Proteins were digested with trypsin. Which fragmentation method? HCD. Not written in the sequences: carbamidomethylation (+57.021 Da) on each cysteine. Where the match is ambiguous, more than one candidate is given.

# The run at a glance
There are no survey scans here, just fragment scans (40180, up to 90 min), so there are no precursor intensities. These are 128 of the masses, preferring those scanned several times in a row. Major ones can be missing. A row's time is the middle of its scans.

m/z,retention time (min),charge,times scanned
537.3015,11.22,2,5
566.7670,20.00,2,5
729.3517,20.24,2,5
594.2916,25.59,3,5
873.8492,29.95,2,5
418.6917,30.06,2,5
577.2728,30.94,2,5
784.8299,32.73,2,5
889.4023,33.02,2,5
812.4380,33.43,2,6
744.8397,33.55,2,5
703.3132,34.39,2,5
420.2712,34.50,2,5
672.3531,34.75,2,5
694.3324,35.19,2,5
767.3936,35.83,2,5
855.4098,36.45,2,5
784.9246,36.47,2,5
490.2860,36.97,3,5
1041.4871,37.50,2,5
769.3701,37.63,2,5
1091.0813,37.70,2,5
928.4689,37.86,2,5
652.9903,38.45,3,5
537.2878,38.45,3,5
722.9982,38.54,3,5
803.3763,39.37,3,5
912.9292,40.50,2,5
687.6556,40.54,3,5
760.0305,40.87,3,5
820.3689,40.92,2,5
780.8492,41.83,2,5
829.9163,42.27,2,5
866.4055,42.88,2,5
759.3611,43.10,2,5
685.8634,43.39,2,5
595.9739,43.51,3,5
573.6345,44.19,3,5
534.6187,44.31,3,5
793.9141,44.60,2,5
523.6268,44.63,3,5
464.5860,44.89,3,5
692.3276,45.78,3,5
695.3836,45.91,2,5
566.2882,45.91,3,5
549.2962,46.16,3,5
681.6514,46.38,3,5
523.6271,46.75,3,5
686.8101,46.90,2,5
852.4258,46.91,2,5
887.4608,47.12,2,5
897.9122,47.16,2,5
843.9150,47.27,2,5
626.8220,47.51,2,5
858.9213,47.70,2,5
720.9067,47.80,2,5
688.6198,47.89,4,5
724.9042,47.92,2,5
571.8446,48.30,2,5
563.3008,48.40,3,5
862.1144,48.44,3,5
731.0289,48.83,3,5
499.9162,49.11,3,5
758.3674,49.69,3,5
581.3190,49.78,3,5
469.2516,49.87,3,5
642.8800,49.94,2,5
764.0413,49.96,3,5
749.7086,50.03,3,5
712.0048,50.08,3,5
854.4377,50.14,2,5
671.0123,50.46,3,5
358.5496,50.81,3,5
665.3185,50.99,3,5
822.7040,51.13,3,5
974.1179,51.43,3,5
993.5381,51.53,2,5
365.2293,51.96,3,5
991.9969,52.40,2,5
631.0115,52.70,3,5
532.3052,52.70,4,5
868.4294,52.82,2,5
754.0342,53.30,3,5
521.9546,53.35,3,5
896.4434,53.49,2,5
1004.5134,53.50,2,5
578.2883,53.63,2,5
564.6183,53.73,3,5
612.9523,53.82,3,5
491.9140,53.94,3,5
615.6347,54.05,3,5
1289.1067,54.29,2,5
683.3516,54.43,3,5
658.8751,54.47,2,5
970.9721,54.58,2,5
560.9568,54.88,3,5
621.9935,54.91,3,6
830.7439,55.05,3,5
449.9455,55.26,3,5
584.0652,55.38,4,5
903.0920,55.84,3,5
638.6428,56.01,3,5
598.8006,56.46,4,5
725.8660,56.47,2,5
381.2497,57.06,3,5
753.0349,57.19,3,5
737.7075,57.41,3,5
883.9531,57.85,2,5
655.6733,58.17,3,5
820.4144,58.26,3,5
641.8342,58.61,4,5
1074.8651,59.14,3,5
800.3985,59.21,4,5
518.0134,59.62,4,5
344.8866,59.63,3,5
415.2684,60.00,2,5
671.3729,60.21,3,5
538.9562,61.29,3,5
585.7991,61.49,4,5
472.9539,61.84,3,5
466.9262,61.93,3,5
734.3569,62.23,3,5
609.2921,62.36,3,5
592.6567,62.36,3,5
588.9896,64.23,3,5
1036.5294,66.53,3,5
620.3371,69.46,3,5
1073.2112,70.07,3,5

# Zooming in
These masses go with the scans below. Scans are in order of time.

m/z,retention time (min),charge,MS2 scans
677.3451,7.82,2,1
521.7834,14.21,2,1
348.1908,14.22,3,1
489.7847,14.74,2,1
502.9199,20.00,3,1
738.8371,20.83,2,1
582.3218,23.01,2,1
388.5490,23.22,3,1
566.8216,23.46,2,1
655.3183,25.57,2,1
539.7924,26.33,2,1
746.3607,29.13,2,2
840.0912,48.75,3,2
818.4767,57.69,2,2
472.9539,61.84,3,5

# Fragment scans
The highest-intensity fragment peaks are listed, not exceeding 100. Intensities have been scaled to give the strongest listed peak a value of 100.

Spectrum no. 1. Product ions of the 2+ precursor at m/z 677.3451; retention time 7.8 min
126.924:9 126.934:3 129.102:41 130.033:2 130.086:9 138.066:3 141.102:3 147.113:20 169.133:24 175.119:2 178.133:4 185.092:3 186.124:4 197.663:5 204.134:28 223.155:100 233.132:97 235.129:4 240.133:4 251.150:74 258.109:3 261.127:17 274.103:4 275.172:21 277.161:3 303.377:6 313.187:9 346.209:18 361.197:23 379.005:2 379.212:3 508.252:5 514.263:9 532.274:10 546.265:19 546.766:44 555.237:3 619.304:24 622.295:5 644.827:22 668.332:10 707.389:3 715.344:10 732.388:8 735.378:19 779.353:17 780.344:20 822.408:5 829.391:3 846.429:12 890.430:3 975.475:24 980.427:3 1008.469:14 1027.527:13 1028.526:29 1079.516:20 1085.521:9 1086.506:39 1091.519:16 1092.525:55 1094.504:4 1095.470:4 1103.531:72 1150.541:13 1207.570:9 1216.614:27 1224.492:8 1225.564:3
Leading candidate: HIQENISGEAAGK
How sure: 0.99
Alternative assignments: nothing close
Marked peaks:
  129.10 y1-H2O
  130.09 y1-NH3
  147.11 y1
  186.12 y2-H2O
  204.13 y2
  223.16 a2
  251.15 b2
  258.11 internal-QE
  274.10 internal-SGE
  275.17 y3
  346.21 y4
  361.20 b3-H2O
  379.21 b3
  508.25 b4
  514.26 y6-H2O
  532.27 y6
  619.30 y7
  622.30 b5
  668.33 precursor-H2O++
  732.39 y8
  735.38 b6
  822.41 b7
  846.43 y9
  975.48 y10
  1008.47 b9
  1079.52 b10
  1085.52 y11-H2O
  1086.51 y11-NH3
  1103.53 y11
  1150.54 b11
  1207.57 b12
  1216.61 y12

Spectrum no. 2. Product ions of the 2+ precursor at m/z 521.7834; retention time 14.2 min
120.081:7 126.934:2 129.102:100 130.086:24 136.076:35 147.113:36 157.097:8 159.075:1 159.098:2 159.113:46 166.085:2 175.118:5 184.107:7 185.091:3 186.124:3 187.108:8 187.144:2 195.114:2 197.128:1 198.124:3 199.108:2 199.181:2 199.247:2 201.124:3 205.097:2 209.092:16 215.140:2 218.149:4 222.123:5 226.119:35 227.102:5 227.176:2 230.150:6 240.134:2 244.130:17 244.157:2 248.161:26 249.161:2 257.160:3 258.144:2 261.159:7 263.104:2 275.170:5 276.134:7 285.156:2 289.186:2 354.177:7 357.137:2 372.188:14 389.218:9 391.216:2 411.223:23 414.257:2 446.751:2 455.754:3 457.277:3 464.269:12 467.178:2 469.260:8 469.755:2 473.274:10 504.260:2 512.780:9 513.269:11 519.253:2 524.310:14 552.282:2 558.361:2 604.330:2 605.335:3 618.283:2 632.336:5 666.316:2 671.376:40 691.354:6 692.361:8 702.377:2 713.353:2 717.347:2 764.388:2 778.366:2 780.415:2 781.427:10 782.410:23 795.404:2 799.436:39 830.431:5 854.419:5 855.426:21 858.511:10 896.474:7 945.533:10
Leading candidate: DKQFLYTK
How sure: 0.99
Alternative assignments: nothing close
Marked peaks:
  120.08 Imm-F
  129.10 y1-H2O
  130.09 y1-NH3
  136.08 Imm-Y
  147.11 y1
  226.12 b2-H2O
  227.10 b2-NH3
  230.15 y2-H2O
  244.13 b2
  248.16 y2
  257.16 internal-KQ
  261.16 internal-FL
  276.13 internal-QF
  354.18 b3-H2O
  372.19 b3
  389.22 internal-QFL
  391.22 y6-H2O++
  411.22 y3
  455.75 y7-NH3++
  464.27 y7++
  512.78 precursor-H2O++
  513.27 precursor-NH3++
  519.25 b4
  524.31 y4
  552.28 internal-QFLY
  632.34 b5
  671.38 y5
  781.43 y6-H2O
  782.41 y6-NH3
  795.40 b6
  799.44 y6

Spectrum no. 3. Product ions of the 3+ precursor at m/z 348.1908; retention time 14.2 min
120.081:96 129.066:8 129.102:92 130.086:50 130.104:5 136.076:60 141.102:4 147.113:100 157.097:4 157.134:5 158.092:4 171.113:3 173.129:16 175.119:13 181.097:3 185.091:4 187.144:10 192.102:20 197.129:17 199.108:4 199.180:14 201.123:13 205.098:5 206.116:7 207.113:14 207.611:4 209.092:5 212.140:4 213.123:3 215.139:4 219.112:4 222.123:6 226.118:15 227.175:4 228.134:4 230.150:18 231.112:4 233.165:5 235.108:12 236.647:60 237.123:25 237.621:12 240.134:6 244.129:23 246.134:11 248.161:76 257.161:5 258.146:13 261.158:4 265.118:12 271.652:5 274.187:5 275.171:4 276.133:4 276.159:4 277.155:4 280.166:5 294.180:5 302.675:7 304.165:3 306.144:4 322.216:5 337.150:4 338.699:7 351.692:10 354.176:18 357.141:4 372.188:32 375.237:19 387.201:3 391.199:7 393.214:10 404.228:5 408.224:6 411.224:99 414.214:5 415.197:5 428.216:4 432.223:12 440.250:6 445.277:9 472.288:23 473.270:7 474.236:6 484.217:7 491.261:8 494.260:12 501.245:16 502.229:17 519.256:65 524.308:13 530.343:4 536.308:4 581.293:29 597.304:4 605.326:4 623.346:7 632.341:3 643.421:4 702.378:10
Same neutral mass as scan 2, in a different charge state and at about the same time. Shared peaks include that scan's b2, b3, b4, b5, y1, y2, y3 and y4.
Leading candidate: DKQFLYTK
How sure: 0.99
Alternative assignments: nothing close
Marked peaks:
  120.08 Imm-F
  129.10 y1-H2O
  130.09 y1-NH3
  130.10 y1-H2O 13C
  136.08 Imm-Y
  147.11 y1
  206.12 y3++
  226.12 b2-H2O
  230.15 y2-H2O
  233.17 internal-FL-CO
  237.12 internal-YT-CO
  244.13 b2
  248.16 y2
  257.16 internal-KQ
  261.16 internal-FL
  265.12 internal-YT
  276.13 internal-QF
  277.16 internal-LY
  354.18 b3-H2O
  372.19 b3
  393.21 y3-H2O
  404.23 internal-KQF
  411.22 y3
  491.26 a4
  501.25 b4-H2O
  502.23 b4-NH3
  519.26 b4
  524.31 y4
  632.34 b5

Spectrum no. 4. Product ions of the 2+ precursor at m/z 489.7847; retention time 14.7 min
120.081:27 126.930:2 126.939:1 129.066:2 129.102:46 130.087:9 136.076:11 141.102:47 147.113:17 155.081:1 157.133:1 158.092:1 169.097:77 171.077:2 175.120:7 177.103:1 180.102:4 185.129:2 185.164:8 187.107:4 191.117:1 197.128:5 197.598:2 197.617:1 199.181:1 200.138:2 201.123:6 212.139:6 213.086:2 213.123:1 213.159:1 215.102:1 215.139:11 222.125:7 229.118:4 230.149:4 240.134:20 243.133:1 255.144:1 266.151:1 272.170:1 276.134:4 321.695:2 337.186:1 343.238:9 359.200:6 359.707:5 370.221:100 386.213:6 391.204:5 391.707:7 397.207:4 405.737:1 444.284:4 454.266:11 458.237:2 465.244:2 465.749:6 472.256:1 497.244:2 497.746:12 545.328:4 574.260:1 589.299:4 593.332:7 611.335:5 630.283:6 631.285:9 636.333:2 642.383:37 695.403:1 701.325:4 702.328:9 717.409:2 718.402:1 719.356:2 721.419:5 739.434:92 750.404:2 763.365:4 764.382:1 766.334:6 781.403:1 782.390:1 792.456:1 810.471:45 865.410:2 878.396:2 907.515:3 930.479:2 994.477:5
Leading candidate: APAPPTTPVK
How sure: 0.99
Alternative assignments: nothing close
Marked peaks:
  129.10 y1-H2O
  130.09 y1-NH3
  141.10 a2
  147.11 y1
  169.10 b2
  197.13 internal-PV
  212.14 a3
  222.13 b3-H2O
  240.13 b3
  266.15 internal-PAP
  321.70 y6++
  337.19 b4
  343.24 y3
  370.22 y7++
  397.21 internal-PPTT
  405.74 y8++
  444.28 y4
  454.27 y9++
  545.33 y5
  593.33 internal-PPTTPV
  636.33 b7
  642.38 y6
  721.42 y7-H2O
  739.43 y7
  792.46 y8-H2O
  810.47 y8
  907.52 y9

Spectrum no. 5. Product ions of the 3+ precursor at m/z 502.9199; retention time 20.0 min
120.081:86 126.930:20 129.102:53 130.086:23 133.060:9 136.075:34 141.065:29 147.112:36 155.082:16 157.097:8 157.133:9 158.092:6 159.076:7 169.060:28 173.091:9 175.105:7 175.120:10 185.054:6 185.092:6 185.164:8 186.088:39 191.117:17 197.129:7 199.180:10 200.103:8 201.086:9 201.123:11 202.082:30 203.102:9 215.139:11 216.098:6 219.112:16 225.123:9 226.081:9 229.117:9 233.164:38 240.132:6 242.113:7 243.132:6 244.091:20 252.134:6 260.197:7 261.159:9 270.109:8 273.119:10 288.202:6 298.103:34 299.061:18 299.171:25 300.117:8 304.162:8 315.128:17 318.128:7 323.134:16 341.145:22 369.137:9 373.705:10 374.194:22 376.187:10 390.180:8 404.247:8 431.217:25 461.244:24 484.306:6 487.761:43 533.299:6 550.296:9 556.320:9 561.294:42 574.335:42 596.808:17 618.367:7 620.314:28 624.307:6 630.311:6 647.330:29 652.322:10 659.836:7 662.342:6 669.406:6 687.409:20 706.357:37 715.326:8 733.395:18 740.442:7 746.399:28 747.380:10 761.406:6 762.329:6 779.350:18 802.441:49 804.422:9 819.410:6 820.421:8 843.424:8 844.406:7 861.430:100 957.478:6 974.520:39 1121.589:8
Leading candidate: ANEAFLDVNEKEK
How sure: 0.99
Alternative assignments: nothing close
Marked peaks:
  120.08 Imm-F
  129.10 y1-H2O
  130.09 y1-NH3
  147.11 y1
  158.09 a2
  169.06 b2-NH3
  186.09 b2
  298.10 b3-NH3
  315.13 b3
  369.14 b4-NH3
  373.71 y6++
  376.19 internal-FLD
  404.25 y3
  431.22 y7++
  487.76 y8++
  533.30 y4
  561.29 y9++
  596.81 y10++
  630.31 y5-NH3
  647.33 y5
  652.32 y11-H2O++
  746.40 y6
  843.42 y7-H2O
  844.41 y7-NH3
  861.43 y7
  957.48 y8-NH3
  974.52 y8
  1121.59 y9

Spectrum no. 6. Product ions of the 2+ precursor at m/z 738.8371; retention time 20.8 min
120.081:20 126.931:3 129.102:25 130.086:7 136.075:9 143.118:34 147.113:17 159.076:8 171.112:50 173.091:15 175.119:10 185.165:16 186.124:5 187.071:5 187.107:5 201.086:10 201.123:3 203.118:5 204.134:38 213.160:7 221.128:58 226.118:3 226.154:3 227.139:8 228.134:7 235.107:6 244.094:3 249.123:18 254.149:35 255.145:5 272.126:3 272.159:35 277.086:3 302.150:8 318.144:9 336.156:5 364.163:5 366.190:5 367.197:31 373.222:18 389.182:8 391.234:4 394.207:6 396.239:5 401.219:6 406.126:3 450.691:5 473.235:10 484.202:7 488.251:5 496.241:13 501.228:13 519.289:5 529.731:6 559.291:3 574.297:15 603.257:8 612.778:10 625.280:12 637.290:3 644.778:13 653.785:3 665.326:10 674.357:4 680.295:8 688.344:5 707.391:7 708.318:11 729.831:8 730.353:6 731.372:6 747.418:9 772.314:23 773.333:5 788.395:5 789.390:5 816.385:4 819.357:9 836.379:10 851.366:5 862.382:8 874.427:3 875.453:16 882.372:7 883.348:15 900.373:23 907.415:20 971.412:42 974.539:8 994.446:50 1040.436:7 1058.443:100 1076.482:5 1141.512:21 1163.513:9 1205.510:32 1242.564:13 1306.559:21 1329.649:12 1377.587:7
Leading candidate: VATFSAQM(+15.99)EEYGK
How sure: 0.99
Alternative assignments: nothing close
Marked peaks:
  120.08 Imm-F
  129.10 y1-H2O
  130.09 y1-NH3
  136.08 Imm-Y
  143.12 a2
  147.11 y1
  159.08 internal-SA
  171.11 b2
  173.09 internal-AT
  186.12 y2-H2O
  187.11 y2-NH3
  204.13 y2
  221.13 internal-TF-CO
  235.11 internal-FS
  249.12 internal-TF
  254.15 b3-H2O
  272.16 b3
  277.09 internal-M(+15.99)E
  318.14 internal-TFS-H2O
  336.16 internal-TFS
  367.20 y3
  401.22 b4-H2O
  406.13 internal-M(+15.99)EE
  450.69 y7++
  488.25 b5-H2O
  496.24 y4
  529.73 y9++
  559.29 b6-H2O
  603.26 y10++
  625.28 y5
  644.78 y11-H2O++
  653.79 y11++
  680.30 y12-H2O++
  708.32 y6-CH4SO
  729.83 precursor-H2O++
  772.31 y6
  788.40 b8-CH4SO
  836.38 y7-CH4SO
  882.37 y7-H2O
  883.35 y7-NH3
  900.37 y7
  907.42 y8-CH4SO
  971.41 y8
  994.45 y9-CH4SO
  1040.44 y9-H2O
  1058.44 y9
  1141.51 y10-CH4SO
  1205.51 y10
  1242.56 y11-CH4SO
  1306.56 y11
  1377.59 y12

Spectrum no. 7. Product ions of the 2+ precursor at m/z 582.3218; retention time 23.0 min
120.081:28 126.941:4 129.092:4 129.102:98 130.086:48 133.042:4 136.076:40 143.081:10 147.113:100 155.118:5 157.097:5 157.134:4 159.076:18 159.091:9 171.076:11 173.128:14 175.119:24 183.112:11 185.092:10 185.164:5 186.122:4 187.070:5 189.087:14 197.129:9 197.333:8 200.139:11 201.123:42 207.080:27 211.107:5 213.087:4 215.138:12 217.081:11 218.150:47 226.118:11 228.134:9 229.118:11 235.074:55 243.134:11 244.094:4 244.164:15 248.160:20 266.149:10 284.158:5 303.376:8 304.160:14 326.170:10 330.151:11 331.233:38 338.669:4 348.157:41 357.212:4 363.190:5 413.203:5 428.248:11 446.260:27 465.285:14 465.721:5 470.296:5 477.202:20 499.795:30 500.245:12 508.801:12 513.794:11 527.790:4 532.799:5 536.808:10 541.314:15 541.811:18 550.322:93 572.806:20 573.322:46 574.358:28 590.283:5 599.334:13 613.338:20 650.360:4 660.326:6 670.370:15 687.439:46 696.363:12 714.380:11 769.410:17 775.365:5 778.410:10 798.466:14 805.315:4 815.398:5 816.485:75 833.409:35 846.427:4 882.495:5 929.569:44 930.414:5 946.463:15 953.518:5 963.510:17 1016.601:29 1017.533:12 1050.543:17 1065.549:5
Leading candidate: M(+15.99)SLELKDIAK
How sure: 0.99
Alternative assignments: nothing close
Marked peaks:
  129.10 y1-H2O
  130.09 y1-NH3
  147.11 y1
  171.08 b2-CH4SO
  200.14 y2-H2O
  201.12 y2-NH3
  207.08 a2
  215.14 internal-LE-CO
  218.15 y2
  229.12 internal-DI
  235.07 b2
  243.13 internal-LE
  330.15 b3-H2O
  331.23 y3
  348.16 b3
  357.21 internal-LKD
  413.20 b4-CH4SO
  428.25 y4-H2O
  446.26 y4
  465.29 y8++
  470.30 internal-LKDI
  477.20 b4
  499.80 y9-H2O++
  508.80 y9++
  550.32 precursor-CH4SO++
  573.32 precursor-H2O++
  574.36 y5
  590.28 b5
  687.44 y6
  769.41 b7-CH4SO
  798.47 y7-H2O
  815.40 b7-H2O
  816.49 y7
  833.41 b7
  882.50 b8-CH4SO
  929.57 y8
  1016.60 y9
  1017.53 b9

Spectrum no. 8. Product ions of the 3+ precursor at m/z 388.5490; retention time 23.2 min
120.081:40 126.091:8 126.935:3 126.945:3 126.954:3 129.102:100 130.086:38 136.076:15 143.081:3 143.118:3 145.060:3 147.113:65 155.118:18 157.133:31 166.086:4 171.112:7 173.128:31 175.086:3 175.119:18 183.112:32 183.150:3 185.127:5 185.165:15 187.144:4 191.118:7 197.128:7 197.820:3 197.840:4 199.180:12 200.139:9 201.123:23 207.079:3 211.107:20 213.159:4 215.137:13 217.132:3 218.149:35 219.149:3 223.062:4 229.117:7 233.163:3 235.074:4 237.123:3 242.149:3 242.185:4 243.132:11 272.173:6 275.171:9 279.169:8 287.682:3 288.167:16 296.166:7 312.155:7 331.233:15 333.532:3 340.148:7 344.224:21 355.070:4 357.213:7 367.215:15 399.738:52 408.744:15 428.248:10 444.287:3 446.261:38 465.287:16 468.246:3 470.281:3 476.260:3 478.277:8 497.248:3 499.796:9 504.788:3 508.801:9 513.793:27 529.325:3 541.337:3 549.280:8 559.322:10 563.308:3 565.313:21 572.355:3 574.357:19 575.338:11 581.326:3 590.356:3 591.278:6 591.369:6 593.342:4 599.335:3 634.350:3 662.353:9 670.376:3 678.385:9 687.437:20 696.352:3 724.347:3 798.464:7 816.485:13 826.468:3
The same neutral mass as scan 7, in a different charge state and at about the same time. The peaks in common include that scan's y2, y3, y4, y5, y6, y7, y8++ and y9++.
Leading candidate: M(+15.99)SLELKDIAK
How sure: 0.99
Alternative assignments: nothing close
Marked peaks:
  129.10 y1-H2O
  130.09 y1-NH3
  147.11 y1
  200.14 y2-H2O
  201.12 y2-NH3
  207.08 a2
  218.15 y2
  235.07 b2
  279.17 y5-NH3++
  287.68 y5++
  331.23 y3
  344.22 y6++
  357.21 internal-LKD
  367.22 precursor-CH4SO+++
  399.74 y7-H2O++
  408.74 y7++
  428.25 y4-H2O
  446.26 y4
  465.29 y8++
  499.80 y9-H2O++
  508.80 y9++
  574.36 y5
  687.44 y6
  798.46 y7-H2O
  816.49 y7

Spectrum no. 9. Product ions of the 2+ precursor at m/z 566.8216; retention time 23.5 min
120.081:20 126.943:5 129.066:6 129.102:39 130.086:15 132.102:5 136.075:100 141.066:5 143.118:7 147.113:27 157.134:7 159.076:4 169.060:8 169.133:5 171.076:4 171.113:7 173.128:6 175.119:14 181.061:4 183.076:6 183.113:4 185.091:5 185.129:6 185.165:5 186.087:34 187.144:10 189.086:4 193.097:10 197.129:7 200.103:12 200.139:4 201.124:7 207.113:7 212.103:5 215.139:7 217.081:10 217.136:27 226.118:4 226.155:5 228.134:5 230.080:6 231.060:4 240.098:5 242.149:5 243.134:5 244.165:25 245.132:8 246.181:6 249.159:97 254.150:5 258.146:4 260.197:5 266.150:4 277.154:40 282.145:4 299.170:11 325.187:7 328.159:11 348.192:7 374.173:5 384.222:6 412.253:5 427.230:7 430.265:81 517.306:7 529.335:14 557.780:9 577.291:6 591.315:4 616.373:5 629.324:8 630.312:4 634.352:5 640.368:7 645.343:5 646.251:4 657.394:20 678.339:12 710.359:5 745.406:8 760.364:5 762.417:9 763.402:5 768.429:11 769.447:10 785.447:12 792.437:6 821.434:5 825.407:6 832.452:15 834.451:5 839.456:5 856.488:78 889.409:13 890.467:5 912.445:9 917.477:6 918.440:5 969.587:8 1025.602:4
Leading candidate: YLAQQVPSVK
How sure: 0.99
Alternative assignments: nothing close
Marked peaks:
  129.10 y1-H2O
  130.09 y1-NH3
  136.08 Imm-Y
  147.11 y1
  157.13 internal-LA-CO
  169.13 internal-VP-CO
  185.09 internal-PS
  185.13 internal-LA
  197.13 internal-VP
  200.10 internal-AQ
  200.14 internal-QV-CO
  228.13 internal-QV
  246.18 y2
  249.16 a2
  277.15 b2
  325.19 internal-QVP
  328.16 internal-AQQ
  348.19 b3
  384.22 y7-H2O++
  412.25 y4-H2O
  427.23 internal-AQQV
  430.27 y4
  529.34 y5
  640.37 y6-NH3
  657.39 y6
  768.43 y7-NH3
  785.45 y7
  839.46 y8-NH3
  856.49 y8
Probable second peptide in the scan: MIEMGAAADPK (2+), giving y2 244.17, b2 245.13, b3 374.17, y7 629.32, y8 760.36, y9 889.41

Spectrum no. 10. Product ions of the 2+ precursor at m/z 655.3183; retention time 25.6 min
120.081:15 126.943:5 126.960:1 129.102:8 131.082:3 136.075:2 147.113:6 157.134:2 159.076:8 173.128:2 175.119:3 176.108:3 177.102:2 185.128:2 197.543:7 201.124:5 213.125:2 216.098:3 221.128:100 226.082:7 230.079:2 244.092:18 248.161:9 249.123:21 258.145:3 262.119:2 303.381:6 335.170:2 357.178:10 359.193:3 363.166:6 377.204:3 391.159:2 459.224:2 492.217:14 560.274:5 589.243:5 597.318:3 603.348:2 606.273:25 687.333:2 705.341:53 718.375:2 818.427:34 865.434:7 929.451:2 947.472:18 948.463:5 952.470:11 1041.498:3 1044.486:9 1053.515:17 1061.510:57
Leading candidate: TFNEIVNDETK
How sure: 0.99
Alternative assignments: nothing close
Marked peaks:
  120.08 Imm-F
  129.10 y1-H2O
  147.11 y1
  216.10 internal-NE-CO
  221.13 a2
  226.08 internal-NE-H2O
  230.08 internal-ND
  244.09 internal-NE
  248.16 y2
  249.12 b2
  262.12 internal-FN
  335.17 a3
  357.18 internal-NEI
  359.19 y3-H2O
  363.17 b3
  377.20 y3
  391.16 internal-FNE
  589.24 y5-NH3
  606.27 y5
  687.33 b6-NH3
  705.34 y6
  818.43 y7
  929.45 y8-H2O
  947.47 y8
  1044.49 y9-NH3
  1061.51 y9
Probable second peptide in the scan: SAVTSFDQSQLK (2+), giving b2 159.08, b3 258.15, y5 603.35, y6 718.38, y8 952.47

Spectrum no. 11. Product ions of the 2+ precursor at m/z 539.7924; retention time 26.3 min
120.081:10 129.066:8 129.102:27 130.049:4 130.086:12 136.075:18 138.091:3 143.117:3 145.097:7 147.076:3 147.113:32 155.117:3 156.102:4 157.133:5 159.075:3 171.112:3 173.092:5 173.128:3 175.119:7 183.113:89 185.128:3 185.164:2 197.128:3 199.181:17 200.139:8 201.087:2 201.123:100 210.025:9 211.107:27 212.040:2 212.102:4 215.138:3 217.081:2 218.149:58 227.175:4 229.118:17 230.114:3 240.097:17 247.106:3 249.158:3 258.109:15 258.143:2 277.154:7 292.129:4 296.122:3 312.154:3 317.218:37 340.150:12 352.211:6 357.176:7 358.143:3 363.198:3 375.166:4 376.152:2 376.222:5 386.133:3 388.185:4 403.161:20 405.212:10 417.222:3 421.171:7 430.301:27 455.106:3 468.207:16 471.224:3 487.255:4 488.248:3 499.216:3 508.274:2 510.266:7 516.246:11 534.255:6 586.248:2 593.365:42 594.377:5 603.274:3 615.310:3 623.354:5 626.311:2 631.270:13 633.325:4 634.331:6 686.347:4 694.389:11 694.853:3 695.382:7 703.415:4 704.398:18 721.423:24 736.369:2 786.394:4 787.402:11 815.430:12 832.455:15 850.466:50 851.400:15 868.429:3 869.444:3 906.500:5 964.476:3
Leading candidate: EVEQYLVAK
How sure: 0.99
Alternative assignments: nothing close
Marked peaks:
  129.10 y1-H2O
  130.09 y1-NH3
  136.08 Imm-Y
  143.12 internal-VA-CO
  147.11 y1
  171.11 internal-VA
  200.14 y2-H2O
  201.12 a2
  211.11 b2-H2O
  218.15 y2
  229.12 b2
  230.11 internal-EQ-CO
  240.10 internal-EQ-H2O
  249.16 internal-YL-CO
  258.11 internal-EQ
  277.15 internal-YL
  292.13 internal-QY
  317.22 y3
  340.15 b3-H2O
  357.18 internal-VEQ
  376.22 internal-YLV
  403.16 internal-EQY-H2O
  405.21 internal-QYL
  417.22 y7-NH3++
  421.17 internal-EQY
  430.30 y4
  468.21 b4-H2O
  534.26 internal-EQYL
  593.37 y5
  631.27 b5-H2O
  704.40 y6-NH3
  721.42 y6
  832.46 y7-H2O
  850.47 y7

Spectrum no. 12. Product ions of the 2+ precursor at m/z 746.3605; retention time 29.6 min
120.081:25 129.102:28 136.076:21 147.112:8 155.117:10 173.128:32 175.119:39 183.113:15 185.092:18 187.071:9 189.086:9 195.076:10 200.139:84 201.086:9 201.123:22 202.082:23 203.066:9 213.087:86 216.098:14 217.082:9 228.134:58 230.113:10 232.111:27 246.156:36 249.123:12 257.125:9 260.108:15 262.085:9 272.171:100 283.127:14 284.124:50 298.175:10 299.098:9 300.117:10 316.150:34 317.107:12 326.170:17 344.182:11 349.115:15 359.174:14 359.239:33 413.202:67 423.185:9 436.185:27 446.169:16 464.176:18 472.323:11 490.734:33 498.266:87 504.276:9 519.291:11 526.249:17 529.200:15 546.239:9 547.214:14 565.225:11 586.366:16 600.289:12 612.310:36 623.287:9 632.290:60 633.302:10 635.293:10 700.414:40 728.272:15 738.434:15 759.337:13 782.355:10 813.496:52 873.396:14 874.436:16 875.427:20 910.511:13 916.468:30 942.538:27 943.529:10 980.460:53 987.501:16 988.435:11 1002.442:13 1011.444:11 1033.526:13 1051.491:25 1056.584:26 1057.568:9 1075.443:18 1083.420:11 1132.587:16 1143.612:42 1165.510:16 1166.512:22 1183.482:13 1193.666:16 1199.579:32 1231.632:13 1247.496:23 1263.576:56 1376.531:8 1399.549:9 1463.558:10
Leading candidate: SGGM(+15.99)SNELNNIIAR
How sure: 0.90
Alternative assignments: nothing close
Marked peaks:
  175.12 y1
  202.08 b3
  246.16 y2
  349.12 b4
  359.24 y3
  472.32 y4
  586.37 y5
  700.41 y6
  813.50 y7
  942.54 y8
  1056.58 y9
  1143.61 y10

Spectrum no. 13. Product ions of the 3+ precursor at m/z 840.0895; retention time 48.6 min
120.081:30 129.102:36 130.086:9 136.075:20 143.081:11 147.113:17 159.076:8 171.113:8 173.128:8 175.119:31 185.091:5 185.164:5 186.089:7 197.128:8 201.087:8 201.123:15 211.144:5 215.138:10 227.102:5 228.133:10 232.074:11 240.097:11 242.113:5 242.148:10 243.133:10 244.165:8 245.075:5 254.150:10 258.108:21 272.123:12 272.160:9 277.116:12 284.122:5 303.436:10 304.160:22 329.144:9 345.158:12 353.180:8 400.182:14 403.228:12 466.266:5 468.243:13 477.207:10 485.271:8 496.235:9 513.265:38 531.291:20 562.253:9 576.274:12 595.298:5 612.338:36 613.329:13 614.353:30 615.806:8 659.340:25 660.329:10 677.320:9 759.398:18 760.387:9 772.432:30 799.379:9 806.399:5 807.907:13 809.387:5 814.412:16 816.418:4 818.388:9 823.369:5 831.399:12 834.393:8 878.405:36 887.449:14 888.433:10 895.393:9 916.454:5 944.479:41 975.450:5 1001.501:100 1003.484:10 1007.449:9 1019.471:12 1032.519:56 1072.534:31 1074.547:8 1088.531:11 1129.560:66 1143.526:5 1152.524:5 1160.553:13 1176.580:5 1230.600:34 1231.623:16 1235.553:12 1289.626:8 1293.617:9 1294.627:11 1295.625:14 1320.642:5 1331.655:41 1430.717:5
Leading candidate: AAEQLVFGSGQVTTGAGGDLQQVER
How sure: 0.99
Alternative assignments: nothing close
Marked peaks:
  120.08 Imm-F
  143.08 b2
  159.08 internal-TG
  173.13 internal-VT-CO
  175.12 y1
  201.09 internal-AE
  201.12 internal-VT
  228.13 internal-QV
  240.10 internal-EQ-H2O
  242.15 internal-QL
  258.11 internal-EQ
  272.12 b3
  304.16 y2
  329.14 internal-AEQ
  400.18 b4
  403.23 y3
  485.27 a5
  496.24 b5-NH3
  513.27 b5
  531.29 y4
  595.30 b6-NH3
  612.34 b6
  615.81 y12++
  659.34 y5
  759.40 b7
  772.43 y6
  816.42 b8
  887.45 y7
  944.48 y8
  1001.50 y9
  1003.48 y20++
  1072.53 y10
  1088.53 b11
  1129.56 y11
  1230.60 y12
  1331.66 y13
  1430.72 y14

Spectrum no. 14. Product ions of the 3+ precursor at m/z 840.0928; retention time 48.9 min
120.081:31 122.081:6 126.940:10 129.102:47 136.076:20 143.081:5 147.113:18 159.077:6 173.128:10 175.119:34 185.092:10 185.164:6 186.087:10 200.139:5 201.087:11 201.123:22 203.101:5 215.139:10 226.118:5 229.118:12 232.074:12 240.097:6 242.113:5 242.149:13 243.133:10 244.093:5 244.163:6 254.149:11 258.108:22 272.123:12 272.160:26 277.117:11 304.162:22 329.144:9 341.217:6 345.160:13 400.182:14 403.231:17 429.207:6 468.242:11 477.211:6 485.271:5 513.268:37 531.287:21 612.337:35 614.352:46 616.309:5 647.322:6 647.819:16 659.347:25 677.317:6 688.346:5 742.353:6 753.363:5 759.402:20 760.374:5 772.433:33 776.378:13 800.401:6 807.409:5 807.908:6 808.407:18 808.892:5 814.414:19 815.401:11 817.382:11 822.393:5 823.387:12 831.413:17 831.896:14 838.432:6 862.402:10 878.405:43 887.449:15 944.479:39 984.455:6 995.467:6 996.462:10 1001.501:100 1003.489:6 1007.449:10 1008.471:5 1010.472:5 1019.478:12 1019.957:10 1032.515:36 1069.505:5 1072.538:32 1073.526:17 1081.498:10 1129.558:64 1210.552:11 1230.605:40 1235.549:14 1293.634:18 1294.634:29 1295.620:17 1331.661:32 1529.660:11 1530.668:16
Same precursor as scan 13 and at about the same time. The peaks in common include that scan's y7, y8, y9, y10, y11, y12, y13 and y20++.
Leading candidate: AAEQLVFGSGQVTTGAGGDLQQVER
How sure: 0.99
Alternative assignments: nothing close
Marked peaks:
  120.08 Imm-F
  143.08 b2
  159.08 internal-TG
  173.13 internal-VT-CO
  175.12 y1
  185.09 internal-TT-H2O
  186.09 internal-GQ
  201.09 internal-AE
  201.12 internal-VT
  203.10 internal-TT
  229.12 internal-DL
  240.10 internal-EQ-H2O
  242.15 internal-QL
  258.11 internal-EQ
  272.12 b3
  304.16 y2
  329.14 internal-AEQ
  341.22 internal-QLV
  400.18 b4
  403.23 y3
  485.27 a5
  513.27 b5
  531.29 y4
  612.34 b6
  659.35 y5
  759.40 b7
  772.43 y6
  808.41 y16++
  887.45 y7
  944.48 y8
  1001.50 y9
  1003.49 y20++
  1072.54 y10
  1129.56 y11
  1230.61 y12
  1331.66 y13

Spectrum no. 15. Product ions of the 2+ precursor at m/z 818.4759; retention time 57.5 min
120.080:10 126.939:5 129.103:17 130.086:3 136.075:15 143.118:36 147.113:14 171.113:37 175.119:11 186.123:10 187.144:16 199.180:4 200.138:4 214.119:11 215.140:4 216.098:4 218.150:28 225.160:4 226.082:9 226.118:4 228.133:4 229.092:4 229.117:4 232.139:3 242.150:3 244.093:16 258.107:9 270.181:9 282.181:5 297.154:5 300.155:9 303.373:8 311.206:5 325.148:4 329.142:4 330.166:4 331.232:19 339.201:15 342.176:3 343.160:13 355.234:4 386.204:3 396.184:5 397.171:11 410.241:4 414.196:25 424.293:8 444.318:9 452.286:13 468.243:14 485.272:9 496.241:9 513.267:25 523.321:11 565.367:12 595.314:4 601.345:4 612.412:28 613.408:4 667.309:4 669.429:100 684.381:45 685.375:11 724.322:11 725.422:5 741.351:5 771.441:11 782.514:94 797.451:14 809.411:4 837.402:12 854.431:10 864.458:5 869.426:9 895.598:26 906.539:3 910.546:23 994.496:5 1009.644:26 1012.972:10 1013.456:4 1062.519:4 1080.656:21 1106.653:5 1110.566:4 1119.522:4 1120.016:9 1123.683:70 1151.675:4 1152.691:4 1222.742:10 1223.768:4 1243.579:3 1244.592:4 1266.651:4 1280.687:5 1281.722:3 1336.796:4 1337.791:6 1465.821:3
Leading candidate: AVENVNNIIGPALIAK
How sure: 0.99
Alternative assignments: nothing close
Marked peaks:
  129.10 y1-H2O
  130.09 y1-NH3
  143.12 a2
  147.11 y1
  171.11 b2
  186.12 internal-NV-CO
  200.14 y2-H2O
  214.12 internal-NV
  216.10 internal-EN-CO
  218.15 y2
  226.08 internal-EN-H2O
  226.12 internal-GPA
  228.13 internal-NI
  229.09 internal-NN
  229.12 internal-VE
  244.09 internal-EN
  282.18 internal-PAL
  300.16 b3
  325.15 internal-VEN-H2O
  331.23 y3
  339.20 internal-IGPA
  342.18 internal-NNI
  343.16 internal-VEN
  386.20 a4
  396.18 b4-H2O
  397.17 b4-NH3
  414.20 b4
  444.32 y4
  485.27 a5
  496.24 b5-NH3
  513.27 b5
  612.41 y6
  669.43 y7
  724.32 b7-NH3
  741.35 b7
  782.51 y8
  837.40 b8-NH3
  854.43 b8
  895.60 y9
  1009.64 y10
  1106.65 y11-NH3
  1123.68 y11
  1222.74 y12
  1336.80 y13
  1337.79 y13 13C

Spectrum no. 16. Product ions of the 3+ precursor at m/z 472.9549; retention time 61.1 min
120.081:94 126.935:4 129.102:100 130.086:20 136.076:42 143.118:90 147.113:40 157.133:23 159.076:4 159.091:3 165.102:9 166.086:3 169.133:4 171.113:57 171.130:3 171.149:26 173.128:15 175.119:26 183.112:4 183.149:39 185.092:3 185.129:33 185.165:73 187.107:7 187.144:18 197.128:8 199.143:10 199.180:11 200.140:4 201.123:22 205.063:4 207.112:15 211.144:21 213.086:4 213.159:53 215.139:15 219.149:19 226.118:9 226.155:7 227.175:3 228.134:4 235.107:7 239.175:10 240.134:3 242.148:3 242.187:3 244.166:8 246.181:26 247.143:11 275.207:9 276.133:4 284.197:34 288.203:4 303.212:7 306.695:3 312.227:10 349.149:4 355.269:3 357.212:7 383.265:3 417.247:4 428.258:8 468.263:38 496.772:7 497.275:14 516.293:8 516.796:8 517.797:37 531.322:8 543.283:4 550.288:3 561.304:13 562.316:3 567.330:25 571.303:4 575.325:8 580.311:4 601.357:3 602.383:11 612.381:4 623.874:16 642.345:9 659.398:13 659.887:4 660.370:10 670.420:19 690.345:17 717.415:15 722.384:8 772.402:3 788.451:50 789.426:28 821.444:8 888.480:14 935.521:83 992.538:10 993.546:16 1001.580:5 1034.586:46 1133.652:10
Leading candidate: VALVVFADKVEVK
How sure: 0.99
Alternative assignments: nothing close
Marked peaks:
  120.08 Imm-F
  129.10 y1-H2O
  130.09 y1-NH3
  143.12 a2
  147.11 y1
  157.13 internal-AL-CO
  171.11 b2
  171.15 internal-VV-CO
  185.13 internal-AL
  185.17 internal-LV-CO
  199.14 internal-VV
  213.16 internal-LV
  219.15 internal-VF-CO
  246.18 y2
  247.14 internal-VF
  284.20 b3
  312.23 internal-LVV
  355.27 a4
  357.21 y3-H2O
  383.27 b4
  417.25 internal-VVFA
  468.26 y8++
  517.80 y9++
  567.33 y10++
  602.38 y5
  623.87 y11++
  659.40 y12++
  717.42 y6
  788.45 y7
  935.52 y8
  1034.59 y9
  1133.65 y10

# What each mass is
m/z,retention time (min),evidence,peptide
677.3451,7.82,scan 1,HIQENISGEAAGK
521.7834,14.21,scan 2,DKQFLYTK
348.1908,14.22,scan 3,DKQFLYTK
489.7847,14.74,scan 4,APAPPTTPVK
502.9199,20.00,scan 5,ANEAFLDVNEKEK
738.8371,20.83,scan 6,VATFSAQM(+15.99)EEYGK
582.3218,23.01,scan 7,M(+15.99)SLELKDIAK
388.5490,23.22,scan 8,M(+15.99)SLELKDIAK
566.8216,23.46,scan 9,YLAQQVPSVK
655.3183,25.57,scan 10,TFNEIVNDETK
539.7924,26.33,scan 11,EVEQYLVAK
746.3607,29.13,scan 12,SGGM(+15.99)SNELNNIIAR
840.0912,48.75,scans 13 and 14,AAEQLVFGSGQVTTGAGGDLQQVER
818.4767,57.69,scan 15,AVENVNNIIGPALIAK
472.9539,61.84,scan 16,VALVVFADKVEVK